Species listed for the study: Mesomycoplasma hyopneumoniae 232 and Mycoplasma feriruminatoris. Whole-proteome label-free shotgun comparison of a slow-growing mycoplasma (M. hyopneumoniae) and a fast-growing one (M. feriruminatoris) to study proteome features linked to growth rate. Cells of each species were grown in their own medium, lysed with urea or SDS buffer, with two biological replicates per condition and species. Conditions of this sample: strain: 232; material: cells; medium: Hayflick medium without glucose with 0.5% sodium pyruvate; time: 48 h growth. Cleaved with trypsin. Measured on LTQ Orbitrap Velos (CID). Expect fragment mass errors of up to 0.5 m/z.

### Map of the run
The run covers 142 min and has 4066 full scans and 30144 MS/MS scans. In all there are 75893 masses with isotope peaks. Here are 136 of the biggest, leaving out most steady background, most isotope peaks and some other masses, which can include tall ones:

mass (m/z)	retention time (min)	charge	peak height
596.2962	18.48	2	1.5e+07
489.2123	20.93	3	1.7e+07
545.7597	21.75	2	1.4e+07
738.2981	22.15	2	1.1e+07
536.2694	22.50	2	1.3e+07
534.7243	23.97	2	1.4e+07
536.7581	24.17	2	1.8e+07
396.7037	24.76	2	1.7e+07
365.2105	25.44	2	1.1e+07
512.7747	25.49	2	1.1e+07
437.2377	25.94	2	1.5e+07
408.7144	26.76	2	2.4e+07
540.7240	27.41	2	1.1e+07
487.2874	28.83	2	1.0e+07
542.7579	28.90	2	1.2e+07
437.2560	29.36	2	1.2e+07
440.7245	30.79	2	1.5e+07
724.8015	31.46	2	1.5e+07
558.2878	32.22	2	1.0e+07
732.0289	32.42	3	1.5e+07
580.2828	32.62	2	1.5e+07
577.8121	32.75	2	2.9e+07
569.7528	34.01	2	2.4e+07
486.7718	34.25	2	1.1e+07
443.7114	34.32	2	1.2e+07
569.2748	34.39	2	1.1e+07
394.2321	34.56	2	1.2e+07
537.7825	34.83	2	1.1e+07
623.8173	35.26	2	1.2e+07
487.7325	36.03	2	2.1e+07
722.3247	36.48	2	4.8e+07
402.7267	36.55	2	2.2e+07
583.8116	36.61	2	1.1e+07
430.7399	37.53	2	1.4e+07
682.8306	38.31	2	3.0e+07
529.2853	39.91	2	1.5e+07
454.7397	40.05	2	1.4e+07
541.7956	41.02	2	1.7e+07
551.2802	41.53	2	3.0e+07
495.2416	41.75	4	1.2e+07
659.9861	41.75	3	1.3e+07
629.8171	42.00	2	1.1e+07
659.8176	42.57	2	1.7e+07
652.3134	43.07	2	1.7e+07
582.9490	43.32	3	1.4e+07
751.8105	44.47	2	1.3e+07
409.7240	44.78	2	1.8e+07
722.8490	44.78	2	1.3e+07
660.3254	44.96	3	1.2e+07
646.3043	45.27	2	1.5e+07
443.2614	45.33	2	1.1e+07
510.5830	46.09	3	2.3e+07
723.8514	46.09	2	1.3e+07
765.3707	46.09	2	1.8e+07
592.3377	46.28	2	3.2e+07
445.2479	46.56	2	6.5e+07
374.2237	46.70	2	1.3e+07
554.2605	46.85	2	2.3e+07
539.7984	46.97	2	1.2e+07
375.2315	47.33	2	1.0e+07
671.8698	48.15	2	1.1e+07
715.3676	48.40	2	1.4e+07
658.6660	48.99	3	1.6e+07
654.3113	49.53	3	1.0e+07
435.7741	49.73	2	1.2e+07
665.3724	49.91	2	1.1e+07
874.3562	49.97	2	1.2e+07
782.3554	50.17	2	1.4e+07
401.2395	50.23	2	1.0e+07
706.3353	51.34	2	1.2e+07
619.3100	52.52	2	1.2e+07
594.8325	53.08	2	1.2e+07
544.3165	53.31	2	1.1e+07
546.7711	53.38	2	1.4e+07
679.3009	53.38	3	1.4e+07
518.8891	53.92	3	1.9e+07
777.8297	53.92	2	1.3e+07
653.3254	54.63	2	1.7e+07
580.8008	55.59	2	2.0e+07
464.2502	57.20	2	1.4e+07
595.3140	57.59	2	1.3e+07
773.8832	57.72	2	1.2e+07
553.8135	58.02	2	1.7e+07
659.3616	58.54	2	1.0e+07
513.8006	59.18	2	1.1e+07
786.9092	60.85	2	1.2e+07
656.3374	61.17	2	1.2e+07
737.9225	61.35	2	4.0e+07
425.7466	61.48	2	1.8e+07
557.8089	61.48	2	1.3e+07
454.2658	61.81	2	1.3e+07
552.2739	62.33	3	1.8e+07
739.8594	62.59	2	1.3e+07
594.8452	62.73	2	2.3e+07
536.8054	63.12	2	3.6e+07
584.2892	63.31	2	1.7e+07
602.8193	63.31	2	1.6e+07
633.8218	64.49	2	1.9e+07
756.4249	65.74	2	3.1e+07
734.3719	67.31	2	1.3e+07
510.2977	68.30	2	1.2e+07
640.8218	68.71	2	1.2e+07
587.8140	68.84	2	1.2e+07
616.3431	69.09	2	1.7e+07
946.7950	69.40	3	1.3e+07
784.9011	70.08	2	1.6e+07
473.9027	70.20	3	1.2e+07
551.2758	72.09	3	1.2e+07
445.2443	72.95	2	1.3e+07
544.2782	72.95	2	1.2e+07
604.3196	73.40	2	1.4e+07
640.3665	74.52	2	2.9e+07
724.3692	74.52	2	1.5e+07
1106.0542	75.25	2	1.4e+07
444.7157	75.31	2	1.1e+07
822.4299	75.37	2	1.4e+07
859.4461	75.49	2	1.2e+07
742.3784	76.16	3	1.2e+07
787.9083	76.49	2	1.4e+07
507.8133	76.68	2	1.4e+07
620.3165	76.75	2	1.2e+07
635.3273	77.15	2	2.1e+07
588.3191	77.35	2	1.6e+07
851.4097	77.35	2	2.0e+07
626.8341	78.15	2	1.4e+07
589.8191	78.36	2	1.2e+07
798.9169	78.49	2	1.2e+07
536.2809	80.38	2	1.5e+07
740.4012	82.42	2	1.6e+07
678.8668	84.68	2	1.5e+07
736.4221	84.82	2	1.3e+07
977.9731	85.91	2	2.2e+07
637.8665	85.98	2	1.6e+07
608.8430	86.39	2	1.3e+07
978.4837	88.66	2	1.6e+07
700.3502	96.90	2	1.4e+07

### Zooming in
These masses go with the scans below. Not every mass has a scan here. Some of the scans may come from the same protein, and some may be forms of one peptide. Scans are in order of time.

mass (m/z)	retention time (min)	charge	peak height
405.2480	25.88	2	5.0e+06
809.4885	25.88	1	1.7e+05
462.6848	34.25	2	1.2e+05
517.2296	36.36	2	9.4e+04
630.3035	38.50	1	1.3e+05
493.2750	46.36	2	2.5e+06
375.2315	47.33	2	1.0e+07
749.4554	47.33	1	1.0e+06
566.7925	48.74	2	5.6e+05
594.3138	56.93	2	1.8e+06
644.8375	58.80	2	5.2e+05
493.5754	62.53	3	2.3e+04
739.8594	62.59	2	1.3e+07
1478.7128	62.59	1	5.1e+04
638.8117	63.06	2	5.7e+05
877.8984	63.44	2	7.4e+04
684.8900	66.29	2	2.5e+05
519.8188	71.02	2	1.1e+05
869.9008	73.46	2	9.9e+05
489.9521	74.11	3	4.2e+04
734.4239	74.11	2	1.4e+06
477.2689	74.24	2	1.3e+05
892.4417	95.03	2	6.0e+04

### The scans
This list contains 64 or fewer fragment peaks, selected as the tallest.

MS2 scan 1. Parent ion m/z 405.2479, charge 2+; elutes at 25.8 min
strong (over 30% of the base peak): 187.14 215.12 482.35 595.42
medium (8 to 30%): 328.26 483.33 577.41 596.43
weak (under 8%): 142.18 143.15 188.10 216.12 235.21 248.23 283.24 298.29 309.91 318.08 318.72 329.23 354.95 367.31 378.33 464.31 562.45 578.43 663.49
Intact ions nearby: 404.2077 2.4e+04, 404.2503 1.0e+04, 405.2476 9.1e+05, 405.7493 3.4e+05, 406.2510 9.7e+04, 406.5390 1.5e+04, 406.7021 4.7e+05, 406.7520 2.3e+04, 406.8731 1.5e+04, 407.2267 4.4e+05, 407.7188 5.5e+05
Candidate: TIIPHTK (high)
Protein: Elongation factor Tu (tuf, Q600B6, Mesomycoplasma hyopneumoniae)
Peak assignments: 187.14: a2; 215.12: b2; 248.23: y2; 298.29: y5++; 328.26: b3; 367.31: y3-H2O; 464.31: y4-H2O; 482.35: y4; 483.33: y4 isotope; 577.41: y5-H2O; 595.42: y5; 596.43: y5 isotope; 663.49: b6

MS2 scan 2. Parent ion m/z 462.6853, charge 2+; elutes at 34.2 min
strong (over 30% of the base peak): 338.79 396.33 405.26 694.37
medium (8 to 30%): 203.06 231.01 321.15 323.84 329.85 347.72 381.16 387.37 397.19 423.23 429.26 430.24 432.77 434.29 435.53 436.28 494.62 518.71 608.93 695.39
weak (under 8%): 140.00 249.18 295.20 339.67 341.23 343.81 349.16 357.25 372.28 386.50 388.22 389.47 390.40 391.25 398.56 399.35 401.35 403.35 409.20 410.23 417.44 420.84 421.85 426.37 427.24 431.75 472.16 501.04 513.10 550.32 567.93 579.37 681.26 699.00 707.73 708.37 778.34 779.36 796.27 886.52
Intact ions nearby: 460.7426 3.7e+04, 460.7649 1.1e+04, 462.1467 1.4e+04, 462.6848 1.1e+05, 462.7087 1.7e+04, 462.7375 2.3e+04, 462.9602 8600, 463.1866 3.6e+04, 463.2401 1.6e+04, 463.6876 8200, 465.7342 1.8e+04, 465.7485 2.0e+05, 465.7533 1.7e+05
Candidate: unknown

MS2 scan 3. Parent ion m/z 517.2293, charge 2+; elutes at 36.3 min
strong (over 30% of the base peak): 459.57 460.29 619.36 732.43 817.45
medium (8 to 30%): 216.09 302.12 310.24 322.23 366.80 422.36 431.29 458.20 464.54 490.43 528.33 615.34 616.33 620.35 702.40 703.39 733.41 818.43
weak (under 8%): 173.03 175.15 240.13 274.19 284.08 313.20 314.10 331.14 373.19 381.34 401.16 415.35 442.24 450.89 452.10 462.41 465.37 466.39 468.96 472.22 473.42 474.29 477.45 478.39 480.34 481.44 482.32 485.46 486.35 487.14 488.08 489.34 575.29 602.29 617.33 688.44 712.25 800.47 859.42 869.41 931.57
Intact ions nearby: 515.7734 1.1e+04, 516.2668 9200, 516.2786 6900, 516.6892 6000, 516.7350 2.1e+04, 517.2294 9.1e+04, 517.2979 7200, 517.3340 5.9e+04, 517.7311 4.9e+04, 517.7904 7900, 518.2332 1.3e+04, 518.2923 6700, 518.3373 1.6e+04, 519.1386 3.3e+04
Candidate: DGEIC[Carbamidomethyl]HFR (high)
Protein: Ribosome-binding ATPase YchF (gtp1, Q600Z9, Mesomycoplasma hyopneumoniae)
Peak assignments: 173.03: b2; 175.15: y1; 274.19: a3; 284.08: b3-H2O; 302.12: b3; 310.24: y4++; 322.23: y2; 366.80: y5++; 415.35: b4; 422.36: y6-H2O++; 431.29: y6++; 442.24: y3-NH3; 459.57: y7++; 575.29: b5; 602.29: y4-NH3; 619.36: y4; 620.35: y4 isotope; 712.25: b6; 732.43: y5; 733.41: y5 isotope; 859.42: b7

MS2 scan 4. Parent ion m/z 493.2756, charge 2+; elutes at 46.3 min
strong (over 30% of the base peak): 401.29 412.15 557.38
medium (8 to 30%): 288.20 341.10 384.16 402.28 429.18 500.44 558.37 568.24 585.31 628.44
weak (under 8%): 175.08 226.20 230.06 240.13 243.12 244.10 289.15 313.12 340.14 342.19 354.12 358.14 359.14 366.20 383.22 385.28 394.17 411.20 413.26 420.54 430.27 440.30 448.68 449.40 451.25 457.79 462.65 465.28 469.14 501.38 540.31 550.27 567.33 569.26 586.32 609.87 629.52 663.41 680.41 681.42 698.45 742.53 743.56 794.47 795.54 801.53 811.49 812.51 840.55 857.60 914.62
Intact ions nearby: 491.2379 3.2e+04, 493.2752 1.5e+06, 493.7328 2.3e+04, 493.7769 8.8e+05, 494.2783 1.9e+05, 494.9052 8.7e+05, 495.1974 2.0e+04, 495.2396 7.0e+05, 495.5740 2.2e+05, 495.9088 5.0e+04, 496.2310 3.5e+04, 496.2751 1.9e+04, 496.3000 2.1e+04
Candidate: AGDNAGVLLR (high)
Protein: Elongation factor Tu (tuf, Q600B6, Mesomycoplasma hyopneumoniae)
Peak assignments: 175.08: y1; 244.10: b3; 288.20: y2; 341.10: b4-NH3; 358.14: b4; 359.14: b4 isotope; 401.29: y3; 402.28: y3 isotope; 411.20: b5-H2O; 412.15: b5-NH3; 413.26: b5-NH3 isotope; 429.18: b5; 430.27: b5 isotope; 457.79: y9++; 500.44: y4; 501.38: y4 isotope; 540.31: y5-NH3; 557.38: y5; 558.37: y5 isotope; 567.33: b7-H2O; 568.24: b7-NH3; 569.26: b7-NH3 isotope; 585.31: b7; 586.32: b7 isotope; 628.44: y6; 629.52: y6 isotope; 681.42: b8-NH3; 698.45: b8; 742.53: y7; 743.56: y7 isotope; 794.47: b9-NH3; 795.54: b9-NH3 isotope; 811.49: b9; 812.51: b9 isotope; 857.60: y8

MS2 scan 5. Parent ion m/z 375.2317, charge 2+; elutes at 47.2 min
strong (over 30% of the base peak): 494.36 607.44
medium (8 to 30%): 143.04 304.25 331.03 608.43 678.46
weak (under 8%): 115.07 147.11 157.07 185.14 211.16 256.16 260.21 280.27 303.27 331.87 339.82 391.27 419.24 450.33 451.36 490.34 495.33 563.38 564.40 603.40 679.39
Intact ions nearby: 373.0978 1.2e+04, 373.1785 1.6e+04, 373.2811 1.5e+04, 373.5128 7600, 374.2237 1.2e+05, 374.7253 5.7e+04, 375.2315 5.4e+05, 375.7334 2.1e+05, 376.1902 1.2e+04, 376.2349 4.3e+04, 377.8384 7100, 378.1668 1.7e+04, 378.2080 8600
Candidate: AAIYALK (high)
Protein: Elongation factor Tu (tuf, Q600B6, Mesomycoplasma hyopneumoniae)
Peak assignments: 115.07: a2; 143.04: b2; 147.11: y1; 256.16: b3; 260.21: y2; 304.25: y5++; 339.82: y6++; 419.24: b4; 490.34: b5; 494.36: y4; 495.33: y4 isotope; 603.40: b6; 607.44: y5; 608.43: y5 isotope; 678.46: y6; 679.39: y6 isotope

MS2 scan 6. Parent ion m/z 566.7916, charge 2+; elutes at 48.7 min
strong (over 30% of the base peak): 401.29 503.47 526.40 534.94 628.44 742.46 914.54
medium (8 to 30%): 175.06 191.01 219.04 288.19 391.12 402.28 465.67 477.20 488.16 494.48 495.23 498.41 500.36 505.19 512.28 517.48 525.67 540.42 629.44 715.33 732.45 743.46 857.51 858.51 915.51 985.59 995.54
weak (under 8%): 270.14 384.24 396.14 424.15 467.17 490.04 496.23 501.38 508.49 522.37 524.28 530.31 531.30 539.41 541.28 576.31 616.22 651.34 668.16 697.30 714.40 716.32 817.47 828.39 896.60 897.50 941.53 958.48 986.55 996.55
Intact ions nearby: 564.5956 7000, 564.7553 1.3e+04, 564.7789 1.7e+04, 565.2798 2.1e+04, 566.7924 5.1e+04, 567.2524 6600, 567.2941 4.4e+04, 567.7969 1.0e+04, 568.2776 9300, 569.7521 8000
Against scan 4, the neutral mass is about 147.03 Da heavier. Shared peaks include scan 4's y1, y2, y3, y4, y6, y7 and y8. Shifted by that mass: that scan's b3 to 391.12 (b4 here), b4 to 505.19 (b5 here), b5 to 576.31 (b6 here), b9 to 958.48 (b10 here).
Candidate: M[Oxidation]AGDNAGVLLR (high)
Protein: Elongation factor Tu (tuf, Q600B6, Mesomycoplasma hyopneumoniae)
Peak assignments: 175.06: y1; 191.01: a2; 219.04: b2; 288.19: y2; 384.24: y3-NH3; 391.12: b4; 401.29: y3; 402.28: y3 isotope; 477.20: a5; 488.16: b5-NH3; 500.36: y4; 501.38: y4 isotope; 505.19: b5; 539.41: y5-H2O; 540.42: y5-NH3; 541.28: y5-NH3 isotope; 576.31: b6; 616.22: b7-NH3; 628.44: y6; 629.44: y6 isotope; 714.40: b8-H2O; 715.33: b8-NH3; 716.32: b8-NH3 isotope; 742.46: y7; 743.46: y7 isotope; 817.47: a9; 828.39: b9-NH3; 857.51: y8; 858.51: y8 isotope; 896.60: y9-H2O; 897.50: y9-NH3; 914.54: y9; 915.51: y9 isotope; 941.53: b10-NH3; 958.48: b10; 985.59: y10; 986.55: y10 isotope

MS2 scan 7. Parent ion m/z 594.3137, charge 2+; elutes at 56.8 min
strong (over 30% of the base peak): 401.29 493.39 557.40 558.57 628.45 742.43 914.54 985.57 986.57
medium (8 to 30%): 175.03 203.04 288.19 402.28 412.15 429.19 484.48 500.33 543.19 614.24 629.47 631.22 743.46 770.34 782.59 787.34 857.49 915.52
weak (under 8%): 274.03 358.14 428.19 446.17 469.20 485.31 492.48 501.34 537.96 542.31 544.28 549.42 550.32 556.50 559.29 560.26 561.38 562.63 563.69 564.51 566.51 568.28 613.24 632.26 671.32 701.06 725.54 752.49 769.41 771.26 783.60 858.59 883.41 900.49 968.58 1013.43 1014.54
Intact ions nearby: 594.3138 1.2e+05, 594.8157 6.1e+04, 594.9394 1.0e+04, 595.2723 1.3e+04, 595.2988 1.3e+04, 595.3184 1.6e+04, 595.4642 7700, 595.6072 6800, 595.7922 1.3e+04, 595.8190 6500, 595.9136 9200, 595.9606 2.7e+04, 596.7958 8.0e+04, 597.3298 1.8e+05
Against scan 4, this peptide measures about 202.08 Da heavier. The peaks in common include that scan's y2, y3, y4, y5, y6, y7 and y8. Moved by the same mass: that scan's b3 to 446.17 (b5 here), b4 to 560.26 (b6 here), b5 to 631.22 (b7 here), b7 to 787.34 (b9 here), b8 to 900.49 (b10 here).
Candidate: AMAGDNAGVLLR (high)
Protein: Elongation factor Tu (tuf, Q600B6, Mesomycoplasma hyopneumoniae)
Peak assignments: 175.03: y1 or a2; 203.04: b2; 274.03: b3; 288.19: y2; 401.29: y3; 402.28: y3 isotope; 428.19: b5-H2O; 429.19: y8++ or b5-NH3; 446.17: b5; 484.48: y10-H2O++; 493.39: y10++; 500.33: y4; 501.34: y4 isotope; 542.31: b6-H2O; 543.19: b6-NH3; 544.28: b6-NH3 isotope; 557.40: y5; 558.57: y5 isotope; 560.26: b6; 613.24: b7-H2O; 614.24: b7-NH3; 628.45: y6; 629.47: y6 isotope; 631.22: b7; 632.26: b7 isotope; 671.32: b8-NH3; 742.43: y7; 743.46: y7 isotope; 769.41: b9-H2O; 770.34: b9-NH3; 771.26: b9-NH3 isotope; 787.34: b9; 857.49: y8; 858.59: y8 isotope; 883.41: b10-NH3; 900.49: b10; 914.54: y9; 915.52: y9 isotope; 968.58: y10-NH3; 985.57: y10; 986.57: y10 isotope; 1013.43: b11; 1014.54: b11 isotope

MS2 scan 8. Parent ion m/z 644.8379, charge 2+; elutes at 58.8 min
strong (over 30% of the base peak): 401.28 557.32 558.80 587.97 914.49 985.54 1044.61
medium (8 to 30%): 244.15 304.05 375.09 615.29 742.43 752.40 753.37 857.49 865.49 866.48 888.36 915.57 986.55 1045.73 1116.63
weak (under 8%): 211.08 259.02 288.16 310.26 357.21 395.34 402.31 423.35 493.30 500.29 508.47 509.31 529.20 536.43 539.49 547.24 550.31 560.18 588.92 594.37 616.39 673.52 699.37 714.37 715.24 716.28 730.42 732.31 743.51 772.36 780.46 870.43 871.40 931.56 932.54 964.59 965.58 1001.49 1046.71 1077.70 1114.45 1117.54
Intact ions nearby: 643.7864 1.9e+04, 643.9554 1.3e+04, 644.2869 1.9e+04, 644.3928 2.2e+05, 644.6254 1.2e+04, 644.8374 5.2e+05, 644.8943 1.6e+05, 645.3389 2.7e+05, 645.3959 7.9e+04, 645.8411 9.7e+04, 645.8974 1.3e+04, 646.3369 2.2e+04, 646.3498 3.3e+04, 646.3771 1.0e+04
Against scan 7, this peptide measures about 101.05 Da heavier. The peaks in common include scan 7's y3, y4, y5, y7, y8, y9, y10 and y10++. Shifted by that mass: scan 7's b2 to 304.05 (b3 here), b3 to 375.09 (b4 here), b5 to 547.24 (b6 here), b7 to 732.31 (b8 here), b9 to 888.36 (b10 here).
Candidate: TAMAGDNAGVLLR (high)
Protein: Elongation factor Tu (tuf, Q600B6, Mesomycoplasma hyopneumoniae)
Peak assignments: 288.16: y2; 304.05: b3; 357.21: b4-H2O; 375.09: b4; 401.28: y3; 402.31: y3 isotope; 493.30: y10++; 500.29: y4; 529.20: b6-H2O; 547.24: b6; 557.32: y5; 558.80: y11++; 594.37: y12++; 714.37: b8-H2O; 715.24: b8-NH3; 732.31: b8; 742.43: y7; 743.51: y7 isotope; 772.36: b9-NH3; 857.49: y8; 870.43: b10-H2O; 871.40: b10-NH3; 888.36: b10; 914.49: y9; 915.57: y9 isotope; 985.54: y10; 986.55: y10 isotope; 1001.49: b11; 1114.45: b12; 1116.63: y11; 1117.54: y11 isotope

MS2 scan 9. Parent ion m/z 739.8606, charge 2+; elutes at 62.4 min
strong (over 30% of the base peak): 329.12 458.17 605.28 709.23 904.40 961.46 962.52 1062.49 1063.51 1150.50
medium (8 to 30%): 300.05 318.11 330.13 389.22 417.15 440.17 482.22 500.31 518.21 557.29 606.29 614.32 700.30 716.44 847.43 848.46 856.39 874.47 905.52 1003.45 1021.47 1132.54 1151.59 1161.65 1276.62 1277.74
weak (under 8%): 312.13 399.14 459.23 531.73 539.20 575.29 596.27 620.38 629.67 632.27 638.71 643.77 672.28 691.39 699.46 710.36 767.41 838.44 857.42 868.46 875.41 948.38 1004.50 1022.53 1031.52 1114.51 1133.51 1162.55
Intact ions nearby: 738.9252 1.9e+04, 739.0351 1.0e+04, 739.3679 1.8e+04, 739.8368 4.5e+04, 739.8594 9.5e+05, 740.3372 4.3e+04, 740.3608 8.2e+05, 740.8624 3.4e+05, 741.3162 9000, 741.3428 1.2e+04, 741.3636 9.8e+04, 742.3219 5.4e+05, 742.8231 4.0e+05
Candidate: TTDVTGGIEFEPGR (high)
Protein: Elongation factor Tu (tuf, Q600B6, Mesomycoplasma hyopneumoniae)
Peak assignments: 300.05: b3-H2O; 312.13: y3-NH3; 318.11: b3; 329.12: y3; 389.22: a4; 399.14: b4-H2O; 417.15: b4; 440.17: y4-H2O; 458.17: y4; 459.23: y4 isotope; 500.31: b5-H2O; 518.21: b5; 531.73: y10++; 557.29: b6-H2O; 575.29: b6; 605.28: y5; 606.29: y5 isotope; 614.32: b7-H2O; 632.27: b7; 638.71: y12++; 847.43: y7; 848.46: y7 isotope; 856.39: b9-H2O; 857.42: b9-H2O isotope; 874.47: b9; 875.41: b9 isotope; 904.40: y8; 905.52: y8 isotope; 961.46: y9; 962.52: y9 isotope; 1003.45: b10-H2O; 1004.50: b10-H2O isotope; 1021.47: b10; 1022.53: b10 isotope; 1062.49: y10; 1063.51: y10 isotope; 1132.54: b11-H2O; 1150.50: b11; 1151.59: b11 isotope; 1161.65: y11; 1162.55: y11 isotope; 1276.62: y12; 1277.74: y12 isotope

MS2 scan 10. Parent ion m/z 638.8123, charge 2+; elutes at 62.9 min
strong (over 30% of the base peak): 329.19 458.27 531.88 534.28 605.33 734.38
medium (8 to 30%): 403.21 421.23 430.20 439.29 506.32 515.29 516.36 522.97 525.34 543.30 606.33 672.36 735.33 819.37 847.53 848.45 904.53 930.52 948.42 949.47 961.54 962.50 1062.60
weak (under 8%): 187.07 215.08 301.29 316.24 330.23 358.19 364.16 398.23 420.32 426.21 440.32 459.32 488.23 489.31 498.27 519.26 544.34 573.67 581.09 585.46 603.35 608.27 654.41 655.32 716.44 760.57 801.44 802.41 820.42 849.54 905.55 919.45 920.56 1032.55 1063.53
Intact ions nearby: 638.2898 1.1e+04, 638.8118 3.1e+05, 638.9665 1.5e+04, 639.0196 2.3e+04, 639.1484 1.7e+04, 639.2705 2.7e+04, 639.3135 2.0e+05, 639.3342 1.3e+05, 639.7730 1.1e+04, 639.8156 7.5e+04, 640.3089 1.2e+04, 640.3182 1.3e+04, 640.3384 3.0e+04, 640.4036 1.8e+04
Relative to scan 9, this peptide measures about 202.10 Da lighter. Recurring here: that scan's y3, y4, y5, y7, y8, y9, y10 and y10++. Moved by the same mass: that scan's b5 to 316.24 (b3 here), b7 to 430.20 (b5 here), b9 to 672.36 (b7 here), b10 to 819.37 (b8 here), b11 to 948.42 (b9 here).
Candidate: DVTGGIEFEPGR (high)
Protein: Elongation factor Tu (tuf, Q600B6, Mesomycoplasma hyopneumoniae)
Peak assignments: 187.07: a2; 316.24: b3; 329.19: y3; 430.20: b5; 458.27: y4; 459.32: y4 isotope; 515.29: a6; 522.97: y10-H2O++; 525.34: b6-H2O; 531.88: y10++; 543.30: b6; 544.34: b6 isotope; 605.33: y5; 606.33: y5 isotope; 654.41: b7-H2O; 655.32: b7-H2O isotope; 672.36: b7; 716.44: y6-H2O; 734.38: y6; 735.33: y6 isotope; 801.44: b8-H2O; 802.41: b8-H2O isotope; 819.37: b8; 820.42: b8 isotope; 847.53: y7; 848.45: y7 isotope; 904.53: y8; 905.55: y8 isotope; 930.52: b9-H2O; 948.42: b9; 949.47: b9 isotope; 961.54: y9; 962.50: y9 isotope; 1062.60: y10; 1063.53: y10 isotope

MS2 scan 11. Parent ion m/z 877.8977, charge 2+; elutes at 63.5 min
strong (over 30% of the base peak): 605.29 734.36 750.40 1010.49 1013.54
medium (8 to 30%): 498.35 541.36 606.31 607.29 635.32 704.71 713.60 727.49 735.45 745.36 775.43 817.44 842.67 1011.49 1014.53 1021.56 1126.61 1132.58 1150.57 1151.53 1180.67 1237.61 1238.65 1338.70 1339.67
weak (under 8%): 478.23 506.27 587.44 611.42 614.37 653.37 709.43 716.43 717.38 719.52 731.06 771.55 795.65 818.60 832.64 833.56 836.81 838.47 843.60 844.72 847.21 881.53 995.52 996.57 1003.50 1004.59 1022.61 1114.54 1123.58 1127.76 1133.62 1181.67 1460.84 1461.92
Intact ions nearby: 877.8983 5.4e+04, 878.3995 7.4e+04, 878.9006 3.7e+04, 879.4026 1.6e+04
Compared with scan 9, the neutral mass is about 276.07 Da heavier. The peaks in common include scan 9's b10 and b11. Shifted by that mass: that scan's y3 to 605.29 (y5 here), y4 to 734.36 (y6 here), y5 to 881.53 (y7 here), y7 to 1123.58 (y9 here), y8 to 1180.67 (y10 here).
Candidate: TTDVTGGIEFEPGREM[Oxidation] (low); else TTDVTGGIEFEP[Oxidation]GREM (low)
Protein: Elongation factor Tu (tuf, Q600B6, Mesomycoplasma hyopneumoniae)
Peak assignments (first sequence): 605.29: y5; 606.31: y5 isotope; 614.37: b7-H2O; 716.43: y6-H2O; 719.52: y13++; 727.49: b8-H2O; 734.36: y6; 735.45: y6 isotope; 745.36: b8; 881.53: y7; 1003.50: b10-H2O; 1004.59: b10-H2O isotope; 1010.49: y8; 1011.49: y8 isotope; 1021.56: b10; 1022.61: b10 isotope; 1123.58: y9; 1132.58: b11-H2O; 1133.62: b11-H2O isotope; 1150.57: b11; 1151.53: b11 isotope; 1180.67: y10; 1181.67: y10 isotope; 1237.61: y11; 1238.65: y11 isotope; 1338.70: y12; 1339.67: y12 isotope; 1460.84: b14; 1461.92: b14 isotope

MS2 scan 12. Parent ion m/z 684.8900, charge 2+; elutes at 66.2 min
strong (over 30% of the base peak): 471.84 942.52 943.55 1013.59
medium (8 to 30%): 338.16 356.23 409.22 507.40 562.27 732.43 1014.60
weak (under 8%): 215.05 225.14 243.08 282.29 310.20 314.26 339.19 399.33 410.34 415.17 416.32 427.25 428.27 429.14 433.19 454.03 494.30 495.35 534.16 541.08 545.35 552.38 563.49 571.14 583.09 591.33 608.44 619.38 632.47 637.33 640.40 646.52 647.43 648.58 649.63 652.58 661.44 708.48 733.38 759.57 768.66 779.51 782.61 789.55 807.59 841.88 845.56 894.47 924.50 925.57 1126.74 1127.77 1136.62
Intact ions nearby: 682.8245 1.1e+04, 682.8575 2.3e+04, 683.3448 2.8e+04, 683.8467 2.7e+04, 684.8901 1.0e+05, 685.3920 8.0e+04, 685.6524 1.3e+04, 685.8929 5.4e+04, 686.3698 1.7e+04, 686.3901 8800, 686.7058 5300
Candidate: ELIAPIAVEQGTK (high)
Protein: Elongation factor Tu (tuf, Q600B6, Mesomycoplasma hyopneumoniae)
Peak assignments: 215.05: a2; 243.08: b2; 338.16: b3-H2O; 356.23: b3; 409.22: b4-H2O; 410.34: b4-H2O isotope; 427.25: b4; 428.27: b4 isotope; 433.19: y4; 471.84: y9++; 507.40: y10++; 562.27: y5; 619.38: b6-H2O; 637.33: b6; 661.44: y6; 708.48: b7; 732.43: y7; 733.38: y7 isotope; 807.59: b8; 845.56: y8; 942.52: y9; 943.55: y9 isotope; 1013.59: y10; 1014.60: y10 isotope; 1126.74: y11; 1127.77: y11 isotope

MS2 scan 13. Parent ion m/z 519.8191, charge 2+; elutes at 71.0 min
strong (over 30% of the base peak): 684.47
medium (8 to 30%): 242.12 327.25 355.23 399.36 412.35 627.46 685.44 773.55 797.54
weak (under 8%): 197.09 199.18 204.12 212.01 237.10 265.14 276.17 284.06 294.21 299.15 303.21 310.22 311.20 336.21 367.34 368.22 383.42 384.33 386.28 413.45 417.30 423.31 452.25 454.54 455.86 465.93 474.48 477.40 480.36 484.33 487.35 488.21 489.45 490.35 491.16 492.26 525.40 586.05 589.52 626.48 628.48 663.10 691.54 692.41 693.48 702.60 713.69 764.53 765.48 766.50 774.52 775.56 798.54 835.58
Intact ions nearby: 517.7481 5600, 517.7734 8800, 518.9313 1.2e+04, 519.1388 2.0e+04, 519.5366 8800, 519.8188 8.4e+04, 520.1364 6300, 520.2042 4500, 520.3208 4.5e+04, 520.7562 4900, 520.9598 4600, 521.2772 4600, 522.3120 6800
Candidate: AGLIGLPNVGK (high)
Protein: Ribosome-binding ATPase YchF (gtp1, Q600Z9, Mesomycoplasma hyopneumoniae)
Peak assignments: 204.12: y2; 242.12: b3; 303.21: y3; 327.25: a4; 355.23: b4; 384.33: a5; 399.36: y8++ or y4-H2O; 412.35: b5; 413.45: b5 isotope; 455.86: y9++; 484.33: y10++; 627.46: y6; 628.48: y6 isotope; 684.47: y7; 685.44: y7 isotope; 797.54: y8; 798.54: y8 isotope; 835.58: b9

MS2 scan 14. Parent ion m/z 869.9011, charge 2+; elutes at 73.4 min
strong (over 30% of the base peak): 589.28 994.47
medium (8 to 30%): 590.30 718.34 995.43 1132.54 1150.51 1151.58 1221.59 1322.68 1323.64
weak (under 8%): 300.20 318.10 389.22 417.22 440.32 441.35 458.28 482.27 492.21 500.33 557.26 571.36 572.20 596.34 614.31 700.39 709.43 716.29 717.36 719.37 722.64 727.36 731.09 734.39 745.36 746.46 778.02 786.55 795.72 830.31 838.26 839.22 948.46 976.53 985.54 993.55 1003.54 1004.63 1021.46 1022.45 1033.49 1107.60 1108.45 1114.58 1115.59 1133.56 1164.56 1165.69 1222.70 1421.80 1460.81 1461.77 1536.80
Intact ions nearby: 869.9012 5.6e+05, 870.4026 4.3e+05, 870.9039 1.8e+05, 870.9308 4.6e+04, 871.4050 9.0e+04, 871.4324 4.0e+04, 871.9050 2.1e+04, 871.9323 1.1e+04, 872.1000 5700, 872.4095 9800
Relative to scan 9, this peptide measures about 260.08 Da heavier. Shared peaks include that scan's b3, b10 and b11. Shifted by that mass: scan 9's y3 to 589.28 (y5 here), y4 to 718.34 (y6 here), y7 to 1107.60 (y9 here), y8 to 1164.56 (y10 here), y9 to 1221.59 (y11 here).
Candidate: TTDVTGGIEFEPGREM (high)
Protein: Elongation factor Tu (tuf, Q600B6, Mesomycoplasma hyopneumoniae)
Peak assignments: 318.10: b3; 389.22: a4; 492.21: y4; 557.26: b6-H2O; 589.28: y5; 590.30: y5 isotope; 614.31: b7-H2O; 700.39: y6-H2O; 717.36: a8; 718.34: y6; 719.37: y6 isotope; 727.36: b8-H2O; 745.36: b8; 746.46: b8 isotope; 976.53: y8-H2O; 993.55: a10; 994.47: y8; 995.43: y8 isotope; 1003.54: b10-H2O; 1004.63: b10-H2O isotope; 1021.46: b10; 1022.45: b10 isotope; 1107.60: y9; 1108.45: y9 isotope; 1132.54: b11-H2O; 1150.51: b11; 1151.58: b11 isotope; 1164.56: y10; 1165.69: y10 isotope; 1221.59: y11; 1222.70: y11 isotope; 1322.68: y12; 1323.64: y12 isotope; 1460.81: b14; 1461.77: b14 isotope; 1536.80: y14

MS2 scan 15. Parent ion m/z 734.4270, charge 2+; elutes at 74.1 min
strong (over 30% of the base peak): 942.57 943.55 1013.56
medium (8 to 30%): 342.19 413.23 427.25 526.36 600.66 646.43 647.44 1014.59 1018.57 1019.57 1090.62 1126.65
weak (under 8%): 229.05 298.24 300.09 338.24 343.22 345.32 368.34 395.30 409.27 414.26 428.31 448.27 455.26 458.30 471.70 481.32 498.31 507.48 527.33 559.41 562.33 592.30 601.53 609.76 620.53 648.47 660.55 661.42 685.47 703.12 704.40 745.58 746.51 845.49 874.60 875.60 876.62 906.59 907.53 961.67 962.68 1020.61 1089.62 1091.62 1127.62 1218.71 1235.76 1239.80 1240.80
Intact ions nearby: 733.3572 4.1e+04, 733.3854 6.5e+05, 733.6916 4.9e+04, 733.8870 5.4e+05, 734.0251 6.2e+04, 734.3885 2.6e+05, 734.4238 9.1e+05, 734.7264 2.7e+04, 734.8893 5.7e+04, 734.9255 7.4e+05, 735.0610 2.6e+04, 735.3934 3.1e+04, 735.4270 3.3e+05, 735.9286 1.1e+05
Compared with scan 12, this peptide measures about 99.07 Da heavier. Recurring here: scan 12's y5, y6, y8, y9, y10 and y11. Shifted by that mass: scan 12's b2 to 342.19 (b3 here), b3 to 455.26 (b4 here), b4 to 526.36 (b5 here), b8 to 906.59 (b9 here).
Candidate: VELIAPIAVEQGTK (high)
Protein: Elongation factor Tu (tuf, Q600B6, Mesomycoplasma hyopneumoniae)
Peak assignments: 229.05: b2; 342.19: b3; 427.25: a4; 455.26: b4; 526.36: b5; 527.33: b5 isotope; 562.33: y5; 661.42: y6; 845.49: y8; 906.59: b9; 942.57: y9; 943.55: y9 isotope; 1013.56: y10; 1014.59: y10 isotope; 1018.57: b10-NH3; 1126.65: y11; 1127.62: y11 isotope; 1239.80: y12; 1240.80: y12 isotope

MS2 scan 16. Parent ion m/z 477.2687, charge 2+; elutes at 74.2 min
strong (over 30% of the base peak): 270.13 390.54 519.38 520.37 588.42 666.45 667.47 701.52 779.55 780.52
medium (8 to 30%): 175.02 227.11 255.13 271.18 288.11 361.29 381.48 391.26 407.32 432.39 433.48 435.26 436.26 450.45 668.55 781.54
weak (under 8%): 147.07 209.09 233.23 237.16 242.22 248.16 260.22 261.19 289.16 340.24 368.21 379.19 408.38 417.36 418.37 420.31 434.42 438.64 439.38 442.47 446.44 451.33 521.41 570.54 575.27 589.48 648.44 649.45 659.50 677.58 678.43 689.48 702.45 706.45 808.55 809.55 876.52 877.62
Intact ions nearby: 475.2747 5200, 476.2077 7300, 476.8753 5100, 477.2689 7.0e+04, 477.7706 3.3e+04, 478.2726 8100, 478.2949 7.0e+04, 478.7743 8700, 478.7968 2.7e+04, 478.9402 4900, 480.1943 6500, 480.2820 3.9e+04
Candidate: SSLFSALTK (high)
Protein: Ribosome-binding ATPase YchF (gtp1, Q600Z9, Mesomycoplasma hyopneumoniae)
Peak assignments: 175.02: b2; 248.16: y2; 270.13: b3-H2O; 288.11: b3; 361.29: y3; 381.48: y7-H2O++; 390.54: y7++; 407.32: a4; 417.36: b4-H2O; 432.39: y4; 435.26: b4; 519.38: y5; 575.27: b6-H2O; 648.44: y6-H2O; 666.45: y6; 678.43: a7; 706.45: b7; 779.55: y7

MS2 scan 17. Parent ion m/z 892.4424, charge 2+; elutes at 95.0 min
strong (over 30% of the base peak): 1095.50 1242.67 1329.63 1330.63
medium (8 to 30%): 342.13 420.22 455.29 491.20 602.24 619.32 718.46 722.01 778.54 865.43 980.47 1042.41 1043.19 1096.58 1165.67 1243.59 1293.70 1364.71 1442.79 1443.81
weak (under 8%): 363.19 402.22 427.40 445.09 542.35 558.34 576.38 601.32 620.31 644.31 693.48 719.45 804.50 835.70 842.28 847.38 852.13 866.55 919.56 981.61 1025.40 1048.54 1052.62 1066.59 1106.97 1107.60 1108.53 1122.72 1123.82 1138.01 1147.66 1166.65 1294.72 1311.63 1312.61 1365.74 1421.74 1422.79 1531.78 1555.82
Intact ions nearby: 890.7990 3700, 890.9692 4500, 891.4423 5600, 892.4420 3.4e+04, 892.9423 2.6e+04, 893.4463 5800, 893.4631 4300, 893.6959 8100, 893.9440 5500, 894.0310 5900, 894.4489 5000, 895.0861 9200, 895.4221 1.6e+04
Candidate: VEIISFDDFVQAGSEK (high)
Protein: Ribosome-binding ATPase YchF (gtp1, Q600Z9, Mesomycoplasma hyopneumoniae)
Peak assignments: 342.13: b3; 363.19: y3; 402.22: y4-H2O; 420.22: y4; 427.40: a4; 455.29: b4; 491.20: y5; 542.35: b5; 601.32: y6-H2O; 602.24: y6-NH3; 619.32: y6; 620.31: y6 isotope; 718.46: y7; 719.45: y7 isotope; 722.01: y13++; 778.54: y14++; 804.50: b7; 847.38: y8-H2O; 865.43: y8; 866.55: y8 isotope; 919.56: b8; 980.47: y9; 981.61: y9 isotope; 1048.54: b9-H2O; 1066.59: b9; 1095.50: y10; 1096.58: y10 isotope; 1147.66: b10-H2O; 1165.67: b10; 1166.65: b10 isotope; 1242.67: y11; 1243.59: y11 isotope; 1293.70: b11; 1294.72: b11 isotope; 1311.63: y12-H2O; 1312.61: y12-NH3; 1329.63: y12; 1330.63: y12 isotope; 1364.71: b12; 1365.74: b12 isotope; 1421.74: b13; 1422.79: b13 isotope; 1442.79: y13; 1443.81: y13 isotope; 1555.82: y14

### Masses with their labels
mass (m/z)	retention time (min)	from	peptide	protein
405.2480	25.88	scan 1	TIIPHTK	tuf
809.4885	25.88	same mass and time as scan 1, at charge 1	TIIPHTK	tuf
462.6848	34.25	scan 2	unknown	-
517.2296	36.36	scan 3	DGEIC[Carbamidomethyl]HFR	gtp1
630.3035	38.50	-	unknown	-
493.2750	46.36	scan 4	AGDNAGVLLR	tuf
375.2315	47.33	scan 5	AAIYALK	tuf
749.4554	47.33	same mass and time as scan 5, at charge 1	AAIYALK	tuf
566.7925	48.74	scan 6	M[Oxidation]AGDNAGVLLR	tuf
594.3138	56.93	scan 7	AMAGDNAGVLLR	tuf
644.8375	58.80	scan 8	TAMAGDNAGVLLR	tuf
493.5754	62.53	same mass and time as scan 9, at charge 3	TTDVTGGIEFEPGR	tuf
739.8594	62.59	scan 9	TTDVTGGIEFEPGR	tuf
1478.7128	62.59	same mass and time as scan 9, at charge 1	TTDVTGGIEFEPGR	tuf
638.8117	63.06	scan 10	DVTGGIEFEPGR	tuf
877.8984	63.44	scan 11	TTDVTGGIEFEPGREM[Oxidation] (site uncertain)	tuf
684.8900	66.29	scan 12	ELIAPIAVEQGTK	tuf
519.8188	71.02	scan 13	AGLIGLPNVGK	gtp1
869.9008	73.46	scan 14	TTDVTGGIEFEPGREM	tuf
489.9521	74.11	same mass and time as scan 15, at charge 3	VELIAPIAVEQGTK	tuf
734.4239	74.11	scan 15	VELIAPIAVEQGTK	tuf
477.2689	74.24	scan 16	SSLFSALTK	gtp1
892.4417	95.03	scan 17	VEIISFDDFVQAGSEK	gtp1

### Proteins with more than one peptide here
- Scans 1, 4, 5, 6, 7, 8, 9, 10, 11, 12, 14 and 15: 11 peptides of Elongation factor Tu (tuf, Q600B6, Mesomycoplasma hyopneumoniae). These scans cover residues 276-288, 306-312, 315-321, 343-358 and 369-382 of its 402 residues.
- Scans 3, 13, 16 and 17: 4 peptides of Ribosome-binding ATPase YchF (gtp1, Q600Z9, Mesomycoplasma hyopneumoniae). These scans cover residues 5-24, 323-338 and 357-364 of its 367 residues.